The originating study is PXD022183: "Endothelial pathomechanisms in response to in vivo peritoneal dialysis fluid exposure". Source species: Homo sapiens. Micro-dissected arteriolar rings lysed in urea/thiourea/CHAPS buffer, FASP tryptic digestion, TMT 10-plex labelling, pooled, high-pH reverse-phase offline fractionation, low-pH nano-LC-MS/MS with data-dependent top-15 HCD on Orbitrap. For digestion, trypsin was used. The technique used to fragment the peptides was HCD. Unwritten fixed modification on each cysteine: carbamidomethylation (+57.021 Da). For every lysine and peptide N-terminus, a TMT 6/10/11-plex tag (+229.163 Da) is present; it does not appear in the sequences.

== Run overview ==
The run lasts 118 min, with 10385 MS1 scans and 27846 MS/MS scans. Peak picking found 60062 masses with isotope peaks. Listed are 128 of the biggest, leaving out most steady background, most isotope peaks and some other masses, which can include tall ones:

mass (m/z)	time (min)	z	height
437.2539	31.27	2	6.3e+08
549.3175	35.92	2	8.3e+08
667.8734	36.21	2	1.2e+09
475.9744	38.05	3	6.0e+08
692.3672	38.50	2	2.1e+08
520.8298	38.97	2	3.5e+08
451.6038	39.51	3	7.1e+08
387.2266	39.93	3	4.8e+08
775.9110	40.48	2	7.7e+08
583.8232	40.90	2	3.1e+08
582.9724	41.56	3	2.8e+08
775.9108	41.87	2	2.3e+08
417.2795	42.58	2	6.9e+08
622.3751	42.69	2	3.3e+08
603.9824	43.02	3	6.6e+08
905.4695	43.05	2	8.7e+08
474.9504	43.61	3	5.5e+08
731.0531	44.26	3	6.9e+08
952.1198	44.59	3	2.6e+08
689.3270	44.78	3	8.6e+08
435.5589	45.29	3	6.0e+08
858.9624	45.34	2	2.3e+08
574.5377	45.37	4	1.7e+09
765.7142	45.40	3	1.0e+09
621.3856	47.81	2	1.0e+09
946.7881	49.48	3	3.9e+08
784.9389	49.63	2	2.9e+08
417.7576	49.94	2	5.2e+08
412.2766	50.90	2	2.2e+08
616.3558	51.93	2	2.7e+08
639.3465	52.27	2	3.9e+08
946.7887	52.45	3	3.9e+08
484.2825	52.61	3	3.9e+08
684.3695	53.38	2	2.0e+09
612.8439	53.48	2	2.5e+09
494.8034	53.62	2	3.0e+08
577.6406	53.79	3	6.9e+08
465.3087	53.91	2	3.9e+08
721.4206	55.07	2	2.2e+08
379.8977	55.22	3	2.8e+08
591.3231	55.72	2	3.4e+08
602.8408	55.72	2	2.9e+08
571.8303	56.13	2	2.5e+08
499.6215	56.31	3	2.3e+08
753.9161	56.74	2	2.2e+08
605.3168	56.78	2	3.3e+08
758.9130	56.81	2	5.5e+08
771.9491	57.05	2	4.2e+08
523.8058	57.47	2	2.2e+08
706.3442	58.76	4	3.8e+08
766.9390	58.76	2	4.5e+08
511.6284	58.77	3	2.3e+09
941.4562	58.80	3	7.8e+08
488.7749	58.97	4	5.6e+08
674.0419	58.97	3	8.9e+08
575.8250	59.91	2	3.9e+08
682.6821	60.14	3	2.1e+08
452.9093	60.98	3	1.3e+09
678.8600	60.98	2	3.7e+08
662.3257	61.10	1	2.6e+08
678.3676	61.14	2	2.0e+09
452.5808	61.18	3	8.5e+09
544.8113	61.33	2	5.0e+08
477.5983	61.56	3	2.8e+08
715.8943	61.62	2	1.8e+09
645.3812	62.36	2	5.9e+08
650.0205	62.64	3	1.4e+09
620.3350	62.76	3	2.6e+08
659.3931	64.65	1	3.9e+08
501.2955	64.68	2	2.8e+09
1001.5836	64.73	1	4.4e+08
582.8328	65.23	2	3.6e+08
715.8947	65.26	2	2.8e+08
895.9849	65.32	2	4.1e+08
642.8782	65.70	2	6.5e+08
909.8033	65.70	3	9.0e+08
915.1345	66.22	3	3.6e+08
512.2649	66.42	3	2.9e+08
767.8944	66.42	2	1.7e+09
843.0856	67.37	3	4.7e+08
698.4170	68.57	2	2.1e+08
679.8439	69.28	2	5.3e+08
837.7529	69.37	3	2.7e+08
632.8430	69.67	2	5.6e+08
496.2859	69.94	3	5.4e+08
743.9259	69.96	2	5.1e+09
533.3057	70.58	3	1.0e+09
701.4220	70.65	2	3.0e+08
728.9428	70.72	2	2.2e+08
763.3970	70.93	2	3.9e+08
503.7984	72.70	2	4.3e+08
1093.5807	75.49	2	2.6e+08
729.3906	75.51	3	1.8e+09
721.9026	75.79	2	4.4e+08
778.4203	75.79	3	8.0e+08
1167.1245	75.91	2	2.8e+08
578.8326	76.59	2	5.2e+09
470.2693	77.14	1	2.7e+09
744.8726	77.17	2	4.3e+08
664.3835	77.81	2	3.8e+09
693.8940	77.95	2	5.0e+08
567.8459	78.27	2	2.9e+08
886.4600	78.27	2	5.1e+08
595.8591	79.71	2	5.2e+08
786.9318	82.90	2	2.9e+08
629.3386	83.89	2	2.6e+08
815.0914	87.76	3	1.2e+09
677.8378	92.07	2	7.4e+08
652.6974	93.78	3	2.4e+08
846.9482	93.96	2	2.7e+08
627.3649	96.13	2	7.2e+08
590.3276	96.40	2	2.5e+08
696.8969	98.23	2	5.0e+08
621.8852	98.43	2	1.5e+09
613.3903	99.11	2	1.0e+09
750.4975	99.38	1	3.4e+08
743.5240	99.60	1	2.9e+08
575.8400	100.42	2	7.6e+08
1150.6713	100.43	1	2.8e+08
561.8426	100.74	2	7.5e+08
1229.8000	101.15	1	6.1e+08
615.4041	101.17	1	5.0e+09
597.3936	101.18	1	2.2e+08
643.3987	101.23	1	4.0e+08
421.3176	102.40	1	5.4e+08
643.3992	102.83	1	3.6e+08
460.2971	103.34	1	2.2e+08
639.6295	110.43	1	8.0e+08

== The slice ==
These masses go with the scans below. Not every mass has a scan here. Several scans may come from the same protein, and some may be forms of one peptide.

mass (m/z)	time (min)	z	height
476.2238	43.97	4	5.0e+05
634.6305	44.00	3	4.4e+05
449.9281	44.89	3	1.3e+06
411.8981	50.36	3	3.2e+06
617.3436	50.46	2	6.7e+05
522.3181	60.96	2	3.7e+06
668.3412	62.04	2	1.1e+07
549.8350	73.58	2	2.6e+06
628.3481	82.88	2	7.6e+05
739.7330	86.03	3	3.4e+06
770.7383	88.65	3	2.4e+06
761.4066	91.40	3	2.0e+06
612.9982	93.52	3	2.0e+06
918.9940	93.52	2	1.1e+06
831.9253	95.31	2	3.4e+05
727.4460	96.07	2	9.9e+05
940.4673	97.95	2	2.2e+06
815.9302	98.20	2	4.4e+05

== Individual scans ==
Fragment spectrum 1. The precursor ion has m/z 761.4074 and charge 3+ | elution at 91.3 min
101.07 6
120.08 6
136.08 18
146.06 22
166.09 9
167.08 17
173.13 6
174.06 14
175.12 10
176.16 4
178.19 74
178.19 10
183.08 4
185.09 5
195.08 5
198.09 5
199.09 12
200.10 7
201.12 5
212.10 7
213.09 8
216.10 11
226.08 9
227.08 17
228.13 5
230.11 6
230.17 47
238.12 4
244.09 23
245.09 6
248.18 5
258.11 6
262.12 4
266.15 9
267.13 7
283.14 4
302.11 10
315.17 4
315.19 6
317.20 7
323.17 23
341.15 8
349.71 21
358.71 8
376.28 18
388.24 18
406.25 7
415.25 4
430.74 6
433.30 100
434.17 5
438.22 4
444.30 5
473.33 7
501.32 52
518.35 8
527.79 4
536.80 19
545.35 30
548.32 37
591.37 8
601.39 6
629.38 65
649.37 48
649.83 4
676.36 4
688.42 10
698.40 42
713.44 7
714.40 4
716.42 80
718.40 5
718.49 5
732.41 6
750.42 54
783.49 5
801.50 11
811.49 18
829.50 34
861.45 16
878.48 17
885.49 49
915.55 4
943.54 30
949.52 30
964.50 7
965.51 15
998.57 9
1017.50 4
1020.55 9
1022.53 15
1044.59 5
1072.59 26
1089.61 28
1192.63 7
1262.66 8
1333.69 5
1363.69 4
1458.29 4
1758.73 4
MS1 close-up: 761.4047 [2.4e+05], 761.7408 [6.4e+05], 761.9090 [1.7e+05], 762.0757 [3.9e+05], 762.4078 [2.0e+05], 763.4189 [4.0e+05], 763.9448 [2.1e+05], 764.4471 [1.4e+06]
Peak identities: 433.30 is y2; 716.42 is b5; 629.38 is b4; 750.42 is y5; 501.32 is b3; 649.37 is y4; 230.17 is intact tag; 698.40 is b5-H2O; 548.32 is y3; 829.50 is b6; 949.52 is y7; 943.54 is b7; 1072.59 is b8; 244.09 is NE internal; 811.49 is b6-H2O; 376.28 is y1; 388.24 is b2; 878.48 is y6; 861.45 is y6-NH3; 801.50 is a6; 216.10 is QS internal; 688.42 is a5; 1020.55 is y8; 226.08 is NE-H2O internal; 266.15 is y3-NH3^2+; 1262.66 is b9; 473.33 is a3; 212.10 is QT-H2O internal; 317.20 is b1; 200.10 is AQ internal; 732.41 is y5-H2O; 601.39 is a4; 430.74 is y6-H2O^2+; 101.07 is Imm-Q; 230.11 is QT internal; 173.13 is SI-CO internal; 228.13 is IN internal; 434.17 is NEW(+3.99) internal; 201.12 is SI internal; 1044.59 is a8; 1333.69 is b10; 198.09 is QS-H2O internal; 262.12 is W(+3.99)A internal; 915.55 is a7; 315.17 is SIN internal
ID: SALQSINEW(+3.99)AAQTTDGK (0.90)

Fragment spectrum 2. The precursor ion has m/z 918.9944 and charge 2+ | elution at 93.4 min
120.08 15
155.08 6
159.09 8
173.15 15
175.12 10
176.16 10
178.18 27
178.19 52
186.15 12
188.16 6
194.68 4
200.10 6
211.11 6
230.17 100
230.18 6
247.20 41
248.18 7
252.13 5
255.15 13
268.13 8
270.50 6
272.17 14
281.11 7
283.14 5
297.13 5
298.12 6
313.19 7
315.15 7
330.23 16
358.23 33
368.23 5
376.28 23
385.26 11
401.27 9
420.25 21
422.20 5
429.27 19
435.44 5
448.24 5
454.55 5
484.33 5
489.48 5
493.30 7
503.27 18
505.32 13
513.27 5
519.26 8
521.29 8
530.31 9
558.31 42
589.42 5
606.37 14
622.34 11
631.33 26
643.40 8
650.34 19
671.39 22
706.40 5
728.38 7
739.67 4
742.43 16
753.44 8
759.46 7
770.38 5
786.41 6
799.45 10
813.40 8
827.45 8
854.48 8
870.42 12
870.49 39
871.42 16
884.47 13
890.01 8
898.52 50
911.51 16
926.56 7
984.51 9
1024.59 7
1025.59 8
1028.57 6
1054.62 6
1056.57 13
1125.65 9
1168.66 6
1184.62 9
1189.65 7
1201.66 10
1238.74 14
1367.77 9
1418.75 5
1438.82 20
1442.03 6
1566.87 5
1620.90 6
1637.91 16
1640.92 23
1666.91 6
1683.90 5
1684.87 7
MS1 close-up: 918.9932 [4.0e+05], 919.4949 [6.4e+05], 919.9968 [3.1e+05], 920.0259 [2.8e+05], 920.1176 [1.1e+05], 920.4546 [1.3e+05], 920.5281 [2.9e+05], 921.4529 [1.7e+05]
Peak identities: 230.17 is intact tag; 376.28 is y1; 420.25 is b1; 650.34 is b3; 120.08 is Imm-F; 606.37 is y3; 505.32 is y2; 870.42 is b5; 622.34 is a3; 1025.59 is y7 isotope; 521.29 is b2; 159.09 is Imm-W; 813.40 is b4; 753.44 is y4; 854.48 is y5; 493.30 is a2; 1024.59 is y7
ID: W(+3.99)TEYGLTFTEK (0.40)

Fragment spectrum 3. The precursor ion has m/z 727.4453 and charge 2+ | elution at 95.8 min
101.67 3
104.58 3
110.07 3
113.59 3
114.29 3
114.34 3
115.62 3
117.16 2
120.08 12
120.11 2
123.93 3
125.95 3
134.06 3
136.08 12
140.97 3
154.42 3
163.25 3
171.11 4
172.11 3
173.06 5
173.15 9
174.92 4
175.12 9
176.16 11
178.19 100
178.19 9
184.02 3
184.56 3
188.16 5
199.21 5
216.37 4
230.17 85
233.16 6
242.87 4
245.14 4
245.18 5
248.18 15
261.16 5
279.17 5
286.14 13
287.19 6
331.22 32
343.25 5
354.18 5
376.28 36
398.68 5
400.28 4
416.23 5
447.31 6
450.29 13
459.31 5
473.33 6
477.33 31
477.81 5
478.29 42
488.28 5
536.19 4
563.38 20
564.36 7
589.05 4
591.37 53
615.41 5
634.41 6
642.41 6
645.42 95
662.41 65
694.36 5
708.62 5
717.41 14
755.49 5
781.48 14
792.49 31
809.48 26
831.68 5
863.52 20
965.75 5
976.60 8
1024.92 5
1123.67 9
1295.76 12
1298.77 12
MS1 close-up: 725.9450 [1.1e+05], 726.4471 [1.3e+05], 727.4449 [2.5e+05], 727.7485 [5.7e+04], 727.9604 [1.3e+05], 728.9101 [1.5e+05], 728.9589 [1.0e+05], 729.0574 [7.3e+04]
Peak identities: 645.42 is y4; 230.17 is intact tag; 662.41 is b4; 591.37 is b3; 478.29 is b2; 376.28 is y1; 331.22 is b1; 792.49 is y5; 477.33 is y2; 809.48 is b5; 563.38 is a3; 863.52 is y6; 781.48 is a5; 450.29 is a2; 120.08 is Imm-F; 1123.67 is y8; 976.60 is y7; 634.41 is a4; 233.16 is FL-CO internal; 459.31 is y2-H2O; 261.16 is FL internal
ID: TFLAFPATK (0.99)

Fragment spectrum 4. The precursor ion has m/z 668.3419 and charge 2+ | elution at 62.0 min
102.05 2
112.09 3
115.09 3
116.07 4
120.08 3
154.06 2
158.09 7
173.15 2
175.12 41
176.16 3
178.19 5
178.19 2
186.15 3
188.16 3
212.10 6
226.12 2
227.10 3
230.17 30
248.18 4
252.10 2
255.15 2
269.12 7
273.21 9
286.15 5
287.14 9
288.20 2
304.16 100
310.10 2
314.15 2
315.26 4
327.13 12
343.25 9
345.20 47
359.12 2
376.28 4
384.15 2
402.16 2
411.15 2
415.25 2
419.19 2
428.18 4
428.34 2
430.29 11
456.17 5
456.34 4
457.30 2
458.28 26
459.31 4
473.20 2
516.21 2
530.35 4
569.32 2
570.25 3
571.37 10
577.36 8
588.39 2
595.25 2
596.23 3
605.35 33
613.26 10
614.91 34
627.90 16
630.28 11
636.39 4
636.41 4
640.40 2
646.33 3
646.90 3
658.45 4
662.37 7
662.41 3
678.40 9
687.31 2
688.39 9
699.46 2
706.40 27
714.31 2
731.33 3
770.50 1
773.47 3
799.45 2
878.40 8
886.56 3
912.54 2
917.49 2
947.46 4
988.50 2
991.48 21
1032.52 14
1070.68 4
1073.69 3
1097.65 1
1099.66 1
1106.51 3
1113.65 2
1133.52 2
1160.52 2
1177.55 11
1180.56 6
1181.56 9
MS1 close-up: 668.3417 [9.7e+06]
Peak identities: 304.16 is y2; 345.20 is b1; 175.12 is y1; 605.35 is b3; 230.17 is intact tag; 706.40 is b4; 458.28 is b2; 991.48 is y8; 1032.52 is b7; 327.13 is PND internal; 630.28 is y5; 430.29 is a2; 613.26 is y5-NH3; 678.40 is a4; 287.14 is y2-NH3; 688.39 is b4-H2O; 878.40 is y7; 577.36 is a3; 158.09 is y1-NH3; 212.10 is PN internal; 286.15 is y2-H2O; 456.17 is PNDE internal; 428.18 is TPND internal; 731.33 is y6; 112.09 is Imm-R-NH3; 120.08 is Imm-F; 402.16 is y3-NH3; 419.19 is y3; 917.49 is b6; 516.21 is y4-NH3; 714.31 is y6-NH3; 102.05 is Imm-E; 359.12 is NDE internal
ID: DIFTPNDER (0.99)

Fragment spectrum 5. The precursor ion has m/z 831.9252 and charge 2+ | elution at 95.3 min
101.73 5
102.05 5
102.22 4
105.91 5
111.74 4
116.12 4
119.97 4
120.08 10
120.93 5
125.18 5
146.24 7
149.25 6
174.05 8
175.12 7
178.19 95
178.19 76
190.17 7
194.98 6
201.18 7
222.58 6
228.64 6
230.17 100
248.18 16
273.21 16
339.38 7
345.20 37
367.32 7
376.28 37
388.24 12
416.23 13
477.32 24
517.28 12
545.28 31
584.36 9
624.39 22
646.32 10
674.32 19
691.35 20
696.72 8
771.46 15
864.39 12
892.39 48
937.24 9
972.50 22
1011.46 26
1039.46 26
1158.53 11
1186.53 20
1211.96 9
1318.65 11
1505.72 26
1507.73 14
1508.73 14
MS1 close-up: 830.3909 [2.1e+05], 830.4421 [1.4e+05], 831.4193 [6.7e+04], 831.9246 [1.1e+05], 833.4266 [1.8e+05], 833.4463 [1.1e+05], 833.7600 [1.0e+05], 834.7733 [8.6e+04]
Peak identities: 230.17 is intact tag; 892.39 is b5; 376.28 is y1; 345.20 is b1; 545.28 is b3; 1039.46 is b6; 1011.46 is a6; 477.32 is y2; 972.50 is y5-NH3; 624.39 is y3; 1186.53 is b7; 674.32 is b4; 771.46 is y4; 416.23 is b2; 864.39 is a5; 517.28 is a3; 388.24 is a2; 1158.53 is a7; 1318.65 is y8; 120.08 is Imm-F; 646.32 is a4; 102.05 is Imm-E
ID: DAEEW(+31.99)FFTK (0.90)

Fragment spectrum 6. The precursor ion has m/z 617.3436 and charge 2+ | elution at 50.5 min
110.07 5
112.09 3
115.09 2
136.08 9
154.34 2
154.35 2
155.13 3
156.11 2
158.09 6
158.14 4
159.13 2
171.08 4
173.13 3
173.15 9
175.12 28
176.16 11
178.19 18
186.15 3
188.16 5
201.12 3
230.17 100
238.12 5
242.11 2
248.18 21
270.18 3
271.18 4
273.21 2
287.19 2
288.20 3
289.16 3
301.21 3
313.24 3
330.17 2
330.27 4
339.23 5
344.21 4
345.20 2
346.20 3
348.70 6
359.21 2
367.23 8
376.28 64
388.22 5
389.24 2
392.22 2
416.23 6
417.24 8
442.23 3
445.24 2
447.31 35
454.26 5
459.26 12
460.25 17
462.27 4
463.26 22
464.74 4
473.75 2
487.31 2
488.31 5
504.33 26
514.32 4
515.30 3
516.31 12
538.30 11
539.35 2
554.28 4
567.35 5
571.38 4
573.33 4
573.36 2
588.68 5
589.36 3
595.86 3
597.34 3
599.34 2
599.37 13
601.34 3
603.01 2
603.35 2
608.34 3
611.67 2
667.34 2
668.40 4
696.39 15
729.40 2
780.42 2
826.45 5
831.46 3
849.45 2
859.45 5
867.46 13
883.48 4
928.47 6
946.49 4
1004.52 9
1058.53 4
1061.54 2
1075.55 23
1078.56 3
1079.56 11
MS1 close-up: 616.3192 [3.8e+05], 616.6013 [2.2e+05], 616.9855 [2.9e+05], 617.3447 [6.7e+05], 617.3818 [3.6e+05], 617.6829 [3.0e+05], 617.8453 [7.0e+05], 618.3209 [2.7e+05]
Peak identities: 230.17 is intact tag; 175.12 is y1; 696.39 is b4; 867.46 is y7; 538.30 is y4; 136.08 is Imm-Y; 367.23 is b1; 928.47 is b6-H2O; 158.09 is y1-NH3; 348.70 is b4^2+; 859.45 is b5; 454.26 is b2; 110.07 is Imm-H; 567.35 is b3; 339.23 is a1; 946.49 is b6; 464.74 is b6-H2O^2+; 271.18 is y2-NH3; 668.40 is a4; 288.20 is y2; 112.09 is Imm-R-NH3; 831.46 is a5; 608.34 is precursor-H2O^2+; 330.17 is SLE internal; 667.34 is y5; 780.42 is y6; 849.45 is y7-H2O; 539.35 is a3; 473.75 is b6^2+
ID: HSLEYSLR (0.99)

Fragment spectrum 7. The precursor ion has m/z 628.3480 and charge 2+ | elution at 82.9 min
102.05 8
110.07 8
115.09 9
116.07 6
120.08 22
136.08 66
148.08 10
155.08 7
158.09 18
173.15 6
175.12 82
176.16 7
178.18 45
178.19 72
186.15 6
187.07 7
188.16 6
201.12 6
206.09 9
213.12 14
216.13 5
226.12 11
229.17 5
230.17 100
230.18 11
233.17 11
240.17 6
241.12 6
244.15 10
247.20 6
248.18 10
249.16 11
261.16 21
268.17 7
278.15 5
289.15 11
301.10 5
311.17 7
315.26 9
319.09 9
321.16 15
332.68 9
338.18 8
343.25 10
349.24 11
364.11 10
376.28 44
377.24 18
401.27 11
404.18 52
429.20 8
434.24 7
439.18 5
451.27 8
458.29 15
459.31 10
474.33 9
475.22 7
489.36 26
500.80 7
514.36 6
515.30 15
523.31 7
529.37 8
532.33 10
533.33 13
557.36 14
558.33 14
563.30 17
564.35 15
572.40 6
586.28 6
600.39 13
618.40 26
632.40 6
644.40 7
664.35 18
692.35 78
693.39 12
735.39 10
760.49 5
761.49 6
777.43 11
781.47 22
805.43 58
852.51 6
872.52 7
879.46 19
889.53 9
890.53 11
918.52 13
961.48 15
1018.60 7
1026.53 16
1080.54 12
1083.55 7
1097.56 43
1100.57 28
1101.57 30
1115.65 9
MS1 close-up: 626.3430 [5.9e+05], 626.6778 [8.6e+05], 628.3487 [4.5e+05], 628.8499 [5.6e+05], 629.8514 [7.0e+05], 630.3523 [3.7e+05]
Peak identities: 230.17 is intact tag; 175.12 is y1; 692.35 is b4; 136.08 is Imm-Y; 805.43 is b5; 120.08 is Imm-F; 879.46 is y7; 377.24 is b1; 158.09 is y1-NH3; 664.35 is a4; 563.30 is b3; 321.16 is y2-NH3; 564.35 is y4; 918.52 is b6; 693.39 is y5; 777.43 is a5; 349.24 is a1; 338.18 is y2; 429.20 is GEEI internal; 102.05 is Imm-E; 451.27 is y3; 434.24 is y3-NH3
ID: FGEEILYR (0.99)

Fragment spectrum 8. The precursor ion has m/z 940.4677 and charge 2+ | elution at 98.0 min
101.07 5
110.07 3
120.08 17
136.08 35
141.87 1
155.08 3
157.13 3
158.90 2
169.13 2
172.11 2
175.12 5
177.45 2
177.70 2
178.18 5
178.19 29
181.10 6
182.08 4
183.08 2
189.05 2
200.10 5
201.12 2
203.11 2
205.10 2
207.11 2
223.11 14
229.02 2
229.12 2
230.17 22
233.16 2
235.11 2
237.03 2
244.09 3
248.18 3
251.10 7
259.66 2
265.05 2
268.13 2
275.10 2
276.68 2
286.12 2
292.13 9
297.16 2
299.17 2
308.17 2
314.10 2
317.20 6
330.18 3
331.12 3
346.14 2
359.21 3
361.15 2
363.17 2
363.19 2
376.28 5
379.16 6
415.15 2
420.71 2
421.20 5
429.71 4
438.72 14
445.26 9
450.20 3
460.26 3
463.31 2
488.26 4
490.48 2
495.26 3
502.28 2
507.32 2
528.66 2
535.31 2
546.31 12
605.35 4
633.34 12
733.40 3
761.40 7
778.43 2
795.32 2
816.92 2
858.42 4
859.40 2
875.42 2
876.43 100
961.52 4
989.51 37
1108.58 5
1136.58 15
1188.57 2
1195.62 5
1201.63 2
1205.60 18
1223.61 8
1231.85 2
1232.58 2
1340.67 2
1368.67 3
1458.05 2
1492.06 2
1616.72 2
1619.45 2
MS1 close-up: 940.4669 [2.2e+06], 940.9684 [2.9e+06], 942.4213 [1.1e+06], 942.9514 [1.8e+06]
Peak identities: 876.43 is b6; 989.51 is b7; 136.08 is Imm-Y; 230.17 is intact tag; 1205.60 is b9-H2O; 120.08 is Imm-F; 1136.58 is b8; 223.11 is SY-CO internal; 546.31 is b3; 633.34 is b4; 292.13 is YQ internal; 445.26 is b2; 1223.61 is b9; 761.40 is b5; 251.10 is SY internal; 379.16 is SYQ internal; 317.20 is b1; 1108.58 is a8; 200.10 is QA internal; 101.07 is Imm-Q; 1195.62 is a9; 961.52 is a7; 605.35 is a4; 858.42 is b6-H2O; 182.08 is y1; 331.12 is SQD internal; 733.40 is a5; 244.09 is QD internal; 1368.67 is b10-H2O; 450.20 is SYQA internal; 201.12 is DL-CO internal; 207.11 is FS-CO internal; 363.17 is YQA internal; 859.40 is b6-NH3; 361.15 is SYQ-H2O internal; 235.11 is FS internal; 229.12 is DL internal; 172.11 is QA-CO internal
ID: SQTSQDLFSYQALY (0.99)

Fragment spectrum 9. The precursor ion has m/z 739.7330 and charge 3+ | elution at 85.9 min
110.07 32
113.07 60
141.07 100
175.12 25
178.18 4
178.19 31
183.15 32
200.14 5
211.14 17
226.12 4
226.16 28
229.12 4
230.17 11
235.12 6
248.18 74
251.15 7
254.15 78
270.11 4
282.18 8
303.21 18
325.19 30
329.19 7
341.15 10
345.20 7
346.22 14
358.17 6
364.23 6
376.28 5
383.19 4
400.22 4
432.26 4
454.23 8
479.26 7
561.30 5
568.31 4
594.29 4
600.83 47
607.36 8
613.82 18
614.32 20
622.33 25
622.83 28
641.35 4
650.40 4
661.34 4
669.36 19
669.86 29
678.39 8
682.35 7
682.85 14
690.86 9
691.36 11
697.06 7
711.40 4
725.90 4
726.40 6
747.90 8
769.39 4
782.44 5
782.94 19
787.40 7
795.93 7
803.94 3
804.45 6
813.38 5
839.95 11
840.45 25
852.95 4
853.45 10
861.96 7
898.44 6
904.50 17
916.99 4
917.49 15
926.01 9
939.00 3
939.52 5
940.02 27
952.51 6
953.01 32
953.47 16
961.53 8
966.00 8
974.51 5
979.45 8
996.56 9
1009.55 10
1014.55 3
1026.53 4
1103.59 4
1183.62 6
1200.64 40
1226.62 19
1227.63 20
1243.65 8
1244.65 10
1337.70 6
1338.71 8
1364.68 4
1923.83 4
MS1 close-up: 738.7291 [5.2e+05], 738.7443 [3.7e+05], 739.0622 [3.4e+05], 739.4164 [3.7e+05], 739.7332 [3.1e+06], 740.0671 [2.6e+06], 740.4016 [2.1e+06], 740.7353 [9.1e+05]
Peak identities: none
ID: not identified

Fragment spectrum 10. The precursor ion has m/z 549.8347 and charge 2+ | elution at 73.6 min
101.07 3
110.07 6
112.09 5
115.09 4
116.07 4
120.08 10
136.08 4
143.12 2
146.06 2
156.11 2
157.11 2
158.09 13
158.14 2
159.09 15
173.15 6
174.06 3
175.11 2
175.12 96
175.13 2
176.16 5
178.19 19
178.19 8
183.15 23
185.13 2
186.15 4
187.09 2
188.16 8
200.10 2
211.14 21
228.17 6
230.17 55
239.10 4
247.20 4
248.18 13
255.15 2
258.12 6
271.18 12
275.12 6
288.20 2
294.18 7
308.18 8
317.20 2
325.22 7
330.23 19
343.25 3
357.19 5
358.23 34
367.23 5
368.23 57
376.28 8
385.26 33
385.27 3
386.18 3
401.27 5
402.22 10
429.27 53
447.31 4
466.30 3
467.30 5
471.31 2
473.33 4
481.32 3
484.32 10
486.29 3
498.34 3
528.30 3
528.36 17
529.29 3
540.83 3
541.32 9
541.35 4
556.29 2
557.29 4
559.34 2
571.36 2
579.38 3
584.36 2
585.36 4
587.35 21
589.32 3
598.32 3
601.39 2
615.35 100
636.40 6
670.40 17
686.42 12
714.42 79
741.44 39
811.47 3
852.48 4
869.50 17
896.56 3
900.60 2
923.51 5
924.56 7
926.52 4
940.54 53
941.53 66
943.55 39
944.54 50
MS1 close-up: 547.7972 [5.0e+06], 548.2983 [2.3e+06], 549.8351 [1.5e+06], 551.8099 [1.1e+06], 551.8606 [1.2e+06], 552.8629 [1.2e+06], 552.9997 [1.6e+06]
Peak identities: 615.35 is b3; 175.12 is y1; 714.42 is b4; 368.23 is y3-NH3; 230.17 is intact tag; 429.27 is b2; 741.44 is y6; 358.23 is b1; 385.26 is y3; 183.15 is PL-CO internal; 587.35 is a3; 211.14 is PL internal; 330.23 is a1; 670.40 is y5; 159.09 is Imm-W; 158.09 is y1-NH3; 271.18 is y2-NH3; 686.42 is a4; 484.32 is y4; 541.32 is precursor-NH3^2+; 924.56 is b6; 258.12 is AW internal; 401.27 is a2; 112.09 is Imm-R-NH3; 357.19 is AWV internal; 467.30 is y4-NH3; 598.32 is b3-NH3; 540.83 is precursor-H2O^2+; 896.56 is a6; 811.47 is b5; 101.07 is Imm-Q; 157.11 is y1-H2O; 288.20 is y2
ID: QAWVPLR (0.99)

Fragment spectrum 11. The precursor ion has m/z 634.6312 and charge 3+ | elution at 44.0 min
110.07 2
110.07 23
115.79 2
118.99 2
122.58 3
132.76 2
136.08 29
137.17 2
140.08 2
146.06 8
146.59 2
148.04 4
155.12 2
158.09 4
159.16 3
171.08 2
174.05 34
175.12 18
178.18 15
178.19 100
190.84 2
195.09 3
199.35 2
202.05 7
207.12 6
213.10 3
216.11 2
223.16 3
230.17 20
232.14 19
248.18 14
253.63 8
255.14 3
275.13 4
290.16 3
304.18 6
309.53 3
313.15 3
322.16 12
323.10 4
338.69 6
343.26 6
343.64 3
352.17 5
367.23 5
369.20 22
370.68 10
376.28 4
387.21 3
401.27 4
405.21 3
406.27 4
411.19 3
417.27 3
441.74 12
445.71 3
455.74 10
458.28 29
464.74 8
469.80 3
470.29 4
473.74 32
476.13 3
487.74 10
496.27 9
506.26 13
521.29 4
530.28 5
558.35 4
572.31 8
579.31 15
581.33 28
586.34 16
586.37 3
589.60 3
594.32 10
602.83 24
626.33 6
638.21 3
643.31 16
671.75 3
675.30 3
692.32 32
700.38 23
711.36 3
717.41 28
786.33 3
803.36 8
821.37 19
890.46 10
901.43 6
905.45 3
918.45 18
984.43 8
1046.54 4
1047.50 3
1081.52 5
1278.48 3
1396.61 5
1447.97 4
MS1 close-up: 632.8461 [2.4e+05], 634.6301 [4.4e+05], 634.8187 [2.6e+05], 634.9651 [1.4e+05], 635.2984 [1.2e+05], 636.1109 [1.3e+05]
Peak identities: 692.32 is y6; 136.08 is Imm-Y; 458.28 is b2; 700.38 is b4; 110.07 is Imm-H; 369.20 is y3; 230.17 is intact tag; 821.37 is y7; 232.14 is y2; 175.12 is y1; 918.45 is b5; 586.34 is b3; 506.26 is y4; 890.46 is a5; 984.43 is y8; 253.63 is y4^2+; 803.36 is y7-H2O; 901.43 is b5-NH3; 343.26 is b1; 1081.52 is b6; 1396.61 is b9; 352.17 is y3-NH3; 158.09 is y1-NH3; 558.35 is a3; 411.19 is y7^2+; 675.30 is y6-NH3
ID: IDQNW(+31.99)YEGEHHGR (0.90)

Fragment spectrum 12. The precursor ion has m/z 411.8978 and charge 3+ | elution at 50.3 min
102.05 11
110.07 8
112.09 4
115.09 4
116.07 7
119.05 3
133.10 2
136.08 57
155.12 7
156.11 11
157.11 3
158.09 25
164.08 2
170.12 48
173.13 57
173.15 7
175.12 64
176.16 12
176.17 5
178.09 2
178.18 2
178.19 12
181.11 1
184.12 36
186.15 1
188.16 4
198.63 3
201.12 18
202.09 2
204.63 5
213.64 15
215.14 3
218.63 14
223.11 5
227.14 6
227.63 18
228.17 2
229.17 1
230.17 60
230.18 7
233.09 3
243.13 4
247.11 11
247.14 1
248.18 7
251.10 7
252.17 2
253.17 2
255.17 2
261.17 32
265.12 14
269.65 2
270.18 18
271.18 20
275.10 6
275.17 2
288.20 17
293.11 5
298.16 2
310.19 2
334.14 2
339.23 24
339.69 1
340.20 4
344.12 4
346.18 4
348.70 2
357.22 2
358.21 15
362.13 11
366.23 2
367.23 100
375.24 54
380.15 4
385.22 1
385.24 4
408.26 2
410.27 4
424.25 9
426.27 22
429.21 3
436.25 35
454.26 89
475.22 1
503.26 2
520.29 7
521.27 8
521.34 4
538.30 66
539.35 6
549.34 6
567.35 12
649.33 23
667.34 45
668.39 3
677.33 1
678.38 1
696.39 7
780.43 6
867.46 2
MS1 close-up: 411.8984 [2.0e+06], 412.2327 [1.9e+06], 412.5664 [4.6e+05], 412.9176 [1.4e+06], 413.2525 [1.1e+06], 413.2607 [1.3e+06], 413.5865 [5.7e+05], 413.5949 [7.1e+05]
The same neutral mass as scan 6, at another charge and at about the same time. Recurring here: scan 6's b4, b4^2+, y1, y2, y4, y5, y6 and y7.
Peak identities: 367.23 is b1; 454.26 is b2; 538.30 is y4; 175.12 is y1; 230.17 is intact tag; 136.08 is Imm-Y; 173.13 is SL-CO internal; 375.24 is y3; 667.34 is y5; 184.12 is b1^2+; 436.25 is b2-H2O; 158.09 is y1-NH3; 339.23 is a1; 649.33 is y5-H2O; 426.27 is a2; 271.18 is y2-NH3; 201.12 is SL internal; 227.63 is b2^2+; 288.20 is y2; 358.21 is y3-NH3; 218.63 is b2-H2O^2+; 265.12 is EY-CO internal; 567.35 is b3; 362.13 is EYS-H2O internal; 102.05 is Imm-E; 110.07 is Imm-H; 521.27 is y4-NH3; 251.10 is YS internal; 696.39 is b4; 520.29 is y4-H2O; 539.35 is a3; 549.34 is b3-H2O; 275.10 is EY-H2O internal; 780.43 is y6; 293.11 is EY internal; 223.11 is YS-CO internal; 112.09 is Imm-R-NH3; 380.15 is EYS internal; 243.13 is LE internal; 215.14 is LE-CO internal; 233.09 is YS-H2O internal; 668.39 is a4; 157.11 is y1-H2O; 357.22 is y3-H2O; 867.46 is y7; 269.65 is y4^2+; 348.70 is b4^2+; 275.17 is b3-H2O^2+; 339.69 is b4-H2O^2+; 678.38 is b4-H2O
ID: HSLEYSLR (0.99)

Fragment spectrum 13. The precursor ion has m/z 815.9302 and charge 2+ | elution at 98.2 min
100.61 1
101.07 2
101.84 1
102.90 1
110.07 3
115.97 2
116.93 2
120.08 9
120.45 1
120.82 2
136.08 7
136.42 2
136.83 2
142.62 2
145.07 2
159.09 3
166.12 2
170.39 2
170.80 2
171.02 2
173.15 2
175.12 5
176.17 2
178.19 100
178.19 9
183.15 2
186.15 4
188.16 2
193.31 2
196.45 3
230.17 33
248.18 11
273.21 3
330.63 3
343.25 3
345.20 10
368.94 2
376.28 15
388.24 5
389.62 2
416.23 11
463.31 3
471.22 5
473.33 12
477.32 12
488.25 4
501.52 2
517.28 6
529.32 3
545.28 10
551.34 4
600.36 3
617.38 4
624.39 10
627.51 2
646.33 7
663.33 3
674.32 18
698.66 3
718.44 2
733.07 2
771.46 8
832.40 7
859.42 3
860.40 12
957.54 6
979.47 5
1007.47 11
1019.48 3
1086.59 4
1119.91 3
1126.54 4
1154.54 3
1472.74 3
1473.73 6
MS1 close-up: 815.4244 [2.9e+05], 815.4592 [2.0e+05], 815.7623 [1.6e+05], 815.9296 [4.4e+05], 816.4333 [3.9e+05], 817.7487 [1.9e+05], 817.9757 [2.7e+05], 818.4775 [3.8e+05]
Compared with scan 5, this peptide measures about 31.99 Da lighter. The peaks in common include that scan's b1, b2, b3, b4, y1, y2, y3 and y4. Moved by the same mass: that scan's b5 to 860.40, b6 to 1007.47, b7 to 1154.54.
Peak identities: 230.17 is intact tag; 674.32 is b4; 376.28 is y1; 860.40 is b5; 477.32 is y2; 1007.47 is b6; 416.23 is b2; 345.20 is b1; 545.28 is b3; 624.39 is y3; 120.08 is Imm-F; 771.46 is y4; 832.40 is a5; 646.33 is a4; 517.28 is a3; 957.54 is y5; 388.24 is a2; 979.47 is a6; 1086.59 is y6; 1154.54 is b7; 159.09 is Imm-W
ID: DAEEWFFTK (0.99)

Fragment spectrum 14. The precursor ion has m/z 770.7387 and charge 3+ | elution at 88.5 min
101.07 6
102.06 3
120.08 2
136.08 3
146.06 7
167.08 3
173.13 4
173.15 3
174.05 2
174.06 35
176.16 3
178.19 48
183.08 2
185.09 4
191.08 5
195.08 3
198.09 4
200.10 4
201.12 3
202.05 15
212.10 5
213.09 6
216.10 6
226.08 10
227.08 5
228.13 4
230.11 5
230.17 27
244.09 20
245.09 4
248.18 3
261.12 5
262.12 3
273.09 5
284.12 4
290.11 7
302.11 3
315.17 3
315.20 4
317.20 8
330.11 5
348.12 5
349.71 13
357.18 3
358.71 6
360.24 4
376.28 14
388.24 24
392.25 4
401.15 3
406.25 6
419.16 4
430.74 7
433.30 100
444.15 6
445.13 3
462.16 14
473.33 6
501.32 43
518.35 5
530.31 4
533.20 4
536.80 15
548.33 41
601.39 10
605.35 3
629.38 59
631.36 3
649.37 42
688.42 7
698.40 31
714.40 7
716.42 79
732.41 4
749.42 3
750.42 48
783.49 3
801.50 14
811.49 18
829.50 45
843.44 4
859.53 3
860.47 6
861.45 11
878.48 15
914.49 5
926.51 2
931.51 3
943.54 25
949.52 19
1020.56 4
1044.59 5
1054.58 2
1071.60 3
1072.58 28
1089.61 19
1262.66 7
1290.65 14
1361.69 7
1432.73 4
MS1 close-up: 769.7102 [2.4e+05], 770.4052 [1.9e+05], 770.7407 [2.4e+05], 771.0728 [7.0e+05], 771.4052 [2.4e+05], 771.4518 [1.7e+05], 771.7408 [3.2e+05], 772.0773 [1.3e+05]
Against scan 1, this peptide measures about 27.99 Da heavier. Shared peaks include scan 1's y1, y2, y3, y4, y5, y6, y7 and y8. Moved by the same mass: scan 1's b9 to 1290.65, b10 to 1361.69.
Peak identities: 433.30 is y2; 716.42 is b5; 629.38 is b4; 750.42 is y5; 829.50 is b6; 501.32 is b3; 649.37 is y4; 548.33 is y3; 698.40 is b5-H2O; 1072.58 is b8; 230.17 is intact tag; 943.54 is b7; 388.24 is b2; 244.09 is NE internal; 949.52 is y7; 811.49 is b6-H2O; 878.48 is y6; 801.50 is a6; 376.28 is y1; 1290.65 is b9; 462.16 is NEW(+31.99) internal; 861.45 is y6-NH3; 601.39 is a4; 226.08 is NE-H2O internal; 317.20 is b1; 688.42 is a5; 1361.69 is b10; 290.11 is W(+31.99)A internal; 1262.66 is a9; 430.74 is y6-H2O^2+; 444.15 is NEW(+31.99)-H2O internal; 473.33 is a3; 860.47 is y6-H2O; 101.07 is Imm-Q; 216.10 is QS internal; 330.11 is EW(+31.99)-H2O internal; 1044.59 is a8; 212.10 is QT-H2O internal; 230.11 is QT internal; 348.12 is EW(+31.99) internal; 1020.56 is y8; 1432.73 is b11; 533.20 is NEW(+31.99)A internal; 198.09 is QS-H2O internal; 200.10 is AQ internal; 228.13 is IN internal; 419.16 is EW(+31.99)A internal; 173.13 is SI-CO internal; 732.41 is y5-H2O; 530.31 is y3-H2O; 360.24 is a2; 401.15 is EW(+31.99)A-H2O internal; 102.06 is Imm-E; 262.12 is W(+31.99)A-CO internal; 315.17 is SIN internal; 357.18 is INE internal; 931.51 is y7-H2O; 201.12 is SI internal; 631.36 is y4-H2O; 926.51 is b7-NH3; 1054.58 is b8-H2O
ID: SALQSINEW(+31.99)AAQTTDGK (0.90)

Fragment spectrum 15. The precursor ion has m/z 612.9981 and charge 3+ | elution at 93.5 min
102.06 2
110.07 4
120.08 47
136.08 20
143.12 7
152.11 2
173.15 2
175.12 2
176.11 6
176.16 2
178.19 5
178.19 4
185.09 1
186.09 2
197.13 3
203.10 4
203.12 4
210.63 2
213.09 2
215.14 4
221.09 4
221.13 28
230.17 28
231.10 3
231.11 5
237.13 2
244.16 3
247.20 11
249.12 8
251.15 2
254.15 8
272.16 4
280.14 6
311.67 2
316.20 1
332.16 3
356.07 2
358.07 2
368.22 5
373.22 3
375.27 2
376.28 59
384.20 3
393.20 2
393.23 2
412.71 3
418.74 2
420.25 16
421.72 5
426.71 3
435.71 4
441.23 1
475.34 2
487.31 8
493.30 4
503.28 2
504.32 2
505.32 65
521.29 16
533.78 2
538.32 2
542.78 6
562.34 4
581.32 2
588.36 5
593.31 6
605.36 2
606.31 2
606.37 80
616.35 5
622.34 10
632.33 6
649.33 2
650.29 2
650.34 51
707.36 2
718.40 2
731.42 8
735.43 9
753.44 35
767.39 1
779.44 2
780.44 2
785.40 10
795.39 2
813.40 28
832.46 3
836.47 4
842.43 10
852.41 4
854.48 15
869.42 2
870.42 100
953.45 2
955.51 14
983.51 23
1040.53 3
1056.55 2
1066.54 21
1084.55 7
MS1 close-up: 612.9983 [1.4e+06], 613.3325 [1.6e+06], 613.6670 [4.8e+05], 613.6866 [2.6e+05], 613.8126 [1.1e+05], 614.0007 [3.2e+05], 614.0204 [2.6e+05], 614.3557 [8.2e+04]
Peak identities: 870.42 is b5; 606.37 is y3; 505.32 is y2; 376.28 is y1; 650.34 is b3; 120.08 is Imm-F; 753.44 is y4; 230.17 is intact tag; 813.40 is b4; 221.13 is TF-CO internal; 983.51 is b6; 1066.54 is b7-H2O; 136.08 is Imm-Y; 420.25 is b1; 521.29 is b2; 854.48 is y5; 955.51 is a6; 842.43 is a5; 785.40 is a4; 622.34 is a3; 735.43 is y4-H2O; 487.31 is y2-H2O; 249.12 is TF internal; 254.15 is GLT-H2O internal; 1084.55 is b7; 632.33 is b3-H2O; 588.36 is y3-H2O; 231.11 is TF-H2O internal; 368.22 is y4-H2O^2+; 272.16 is GLT internal; 215.14 is LT internal; 852.41 is b5-H2O; 203.10 is TE-CO internal; 221.09 is YG internal; 493.30 is a2; 836.47 is y5-H2O; 231.10 is TE internal; 197.13 is LT-H2O internal; 244.16 is y2-H2O^2+; 503.28 is b2-H2O; 102.06 is Imm-E; 1056.55 is a7; 213.09 is TE-H2O internal; 795.39 is b4-H2O; 418.74 is y5-H2O^2+
ID: W(+3.99)TEYGLTFTEK (0.90)

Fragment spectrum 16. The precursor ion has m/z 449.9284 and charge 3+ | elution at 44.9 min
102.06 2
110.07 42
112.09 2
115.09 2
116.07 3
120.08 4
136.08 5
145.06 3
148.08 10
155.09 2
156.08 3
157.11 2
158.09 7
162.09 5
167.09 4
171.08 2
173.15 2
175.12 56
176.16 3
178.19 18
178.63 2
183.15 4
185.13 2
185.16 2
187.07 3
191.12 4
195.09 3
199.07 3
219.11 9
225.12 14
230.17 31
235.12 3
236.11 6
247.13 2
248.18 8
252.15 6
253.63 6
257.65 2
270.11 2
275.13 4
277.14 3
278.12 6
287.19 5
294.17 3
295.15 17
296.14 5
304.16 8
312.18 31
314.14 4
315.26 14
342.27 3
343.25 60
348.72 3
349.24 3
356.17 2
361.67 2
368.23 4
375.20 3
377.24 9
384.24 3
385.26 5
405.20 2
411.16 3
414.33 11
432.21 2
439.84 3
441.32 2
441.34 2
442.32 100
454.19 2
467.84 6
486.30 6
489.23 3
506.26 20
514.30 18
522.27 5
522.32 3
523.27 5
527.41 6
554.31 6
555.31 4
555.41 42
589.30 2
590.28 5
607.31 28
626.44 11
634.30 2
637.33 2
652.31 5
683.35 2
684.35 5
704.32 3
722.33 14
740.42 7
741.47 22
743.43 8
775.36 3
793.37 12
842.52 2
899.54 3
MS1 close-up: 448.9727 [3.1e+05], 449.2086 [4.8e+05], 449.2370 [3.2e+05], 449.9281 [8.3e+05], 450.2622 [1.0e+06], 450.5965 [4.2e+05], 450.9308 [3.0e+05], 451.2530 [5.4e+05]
Peak identities: 442.32 is b2; 343.25 is b1; 175.12 is y1; 110.07 is Imm-H; 555.41 is b3; 312.18 is y2; 230.17 is intact tag; 607.31 is y5; 741.47 is b5; 506.26 is y4; 295.15 is y2-NH3; 722.33 is y6; 225.12 is y3^2+; 315.26 is a1; 793.37 is y7; 414.33 is a2; 626.44 is b4; 304.16 is y5^2+; 158.09 is y1-NH3; 527.41 is a3; 253.63 is y4^2+; 278.12 is TGH-H2O internal; 296.14 is TGH internal; 590.28 is y5-NH3; 275.13 is HH internal; 167.09 is GH-CO internal; 899.54 is b7; 775.36 is y7-H2O; 489.23 is y4-NH3; 195.09 is GH internal; 704.32 is y6-H2O; 411.16 is DTGH internal; 294.17 is y2-H2O; 187.07 is AD internal; 589.30 is y5-H2O; 157.11 is y1-H2O; 432.21 is y3-NH3; 112.09 is Imm-R-NH3; 842.52 is b6; 247.13 is HH-CO internal; 361.67 is y6^2+; 185.13 is IA internal
ID: LVIADTGHHR (0.99)

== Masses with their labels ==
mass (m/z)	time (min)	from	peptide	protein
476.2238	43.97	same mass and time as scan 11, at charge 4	IDQNW(+31.99)YEGEHHGR	SORBS1 (or a close relative)
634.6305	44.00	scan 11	IDQNW(+31.99)YEGEHHGR	SORBS1 (or a close relative)
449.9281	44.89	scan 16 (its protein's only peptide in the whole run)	LVIADTGHHR	NHLRC2 (rests on one peptide)
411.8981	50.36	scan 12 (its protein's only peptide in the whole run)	HSLEYSLR	LSAMP (rests on one peptide)
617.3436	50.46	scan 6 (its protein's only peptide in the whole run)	HSLEYSLR	LSAMP (rests on one peptide)
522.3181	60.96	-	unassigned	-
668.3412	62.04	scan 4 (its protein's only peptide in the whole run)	DIFTPNDER	EXOC1 (rests on one peptide)
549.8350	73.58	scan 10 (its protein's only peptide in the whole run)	QAWVPLR	PTK7 (rests on one peptide)
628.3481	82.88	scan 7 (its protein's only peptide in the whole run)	FGEEILYR	AKAP7 (rests on one peptide)
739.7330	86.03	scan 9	unassigned	-
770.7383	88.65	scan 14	SALQSINEW(+31.99)AAQTTDGK	SERPINH1
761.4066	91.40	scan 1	SALQSINEW(+3.99)AAQTTDGK	SERPINH1
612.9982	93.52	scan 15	W(+3.99)TEYGLTFTEK	VDAC1
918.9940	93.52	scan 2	W(+3.99)TEYGLTFTEK (only a guess)	VDAC1, if the peptide is right
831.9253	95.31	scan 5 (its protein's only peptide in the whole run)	DAEEW(+31.99)FFTK	KRT14 (or a close relative), a contaminant (rests on one peptide)
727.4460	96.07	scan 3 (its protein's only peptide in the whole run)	TFLAFPATK	HBQ1 (or a close relative) (rests on one peptide)
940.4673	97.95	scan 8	SQTSQDLFSYQALY	SORBS1
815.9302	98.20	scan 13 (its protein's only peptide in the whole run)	DAEEWFFTK	KRT14 (or a close relative), a contaminant (rests on one peptide)

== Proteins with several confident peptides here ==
- Scans 8 and 11: 2 peptides of Sorbin and SH3 domain-containing protein 1 (SORBS1, Q9BX66). These scans cover residues 826-838 and 1227-1240 of its 1292 residues. 1 of the peptides could also come from a close relative.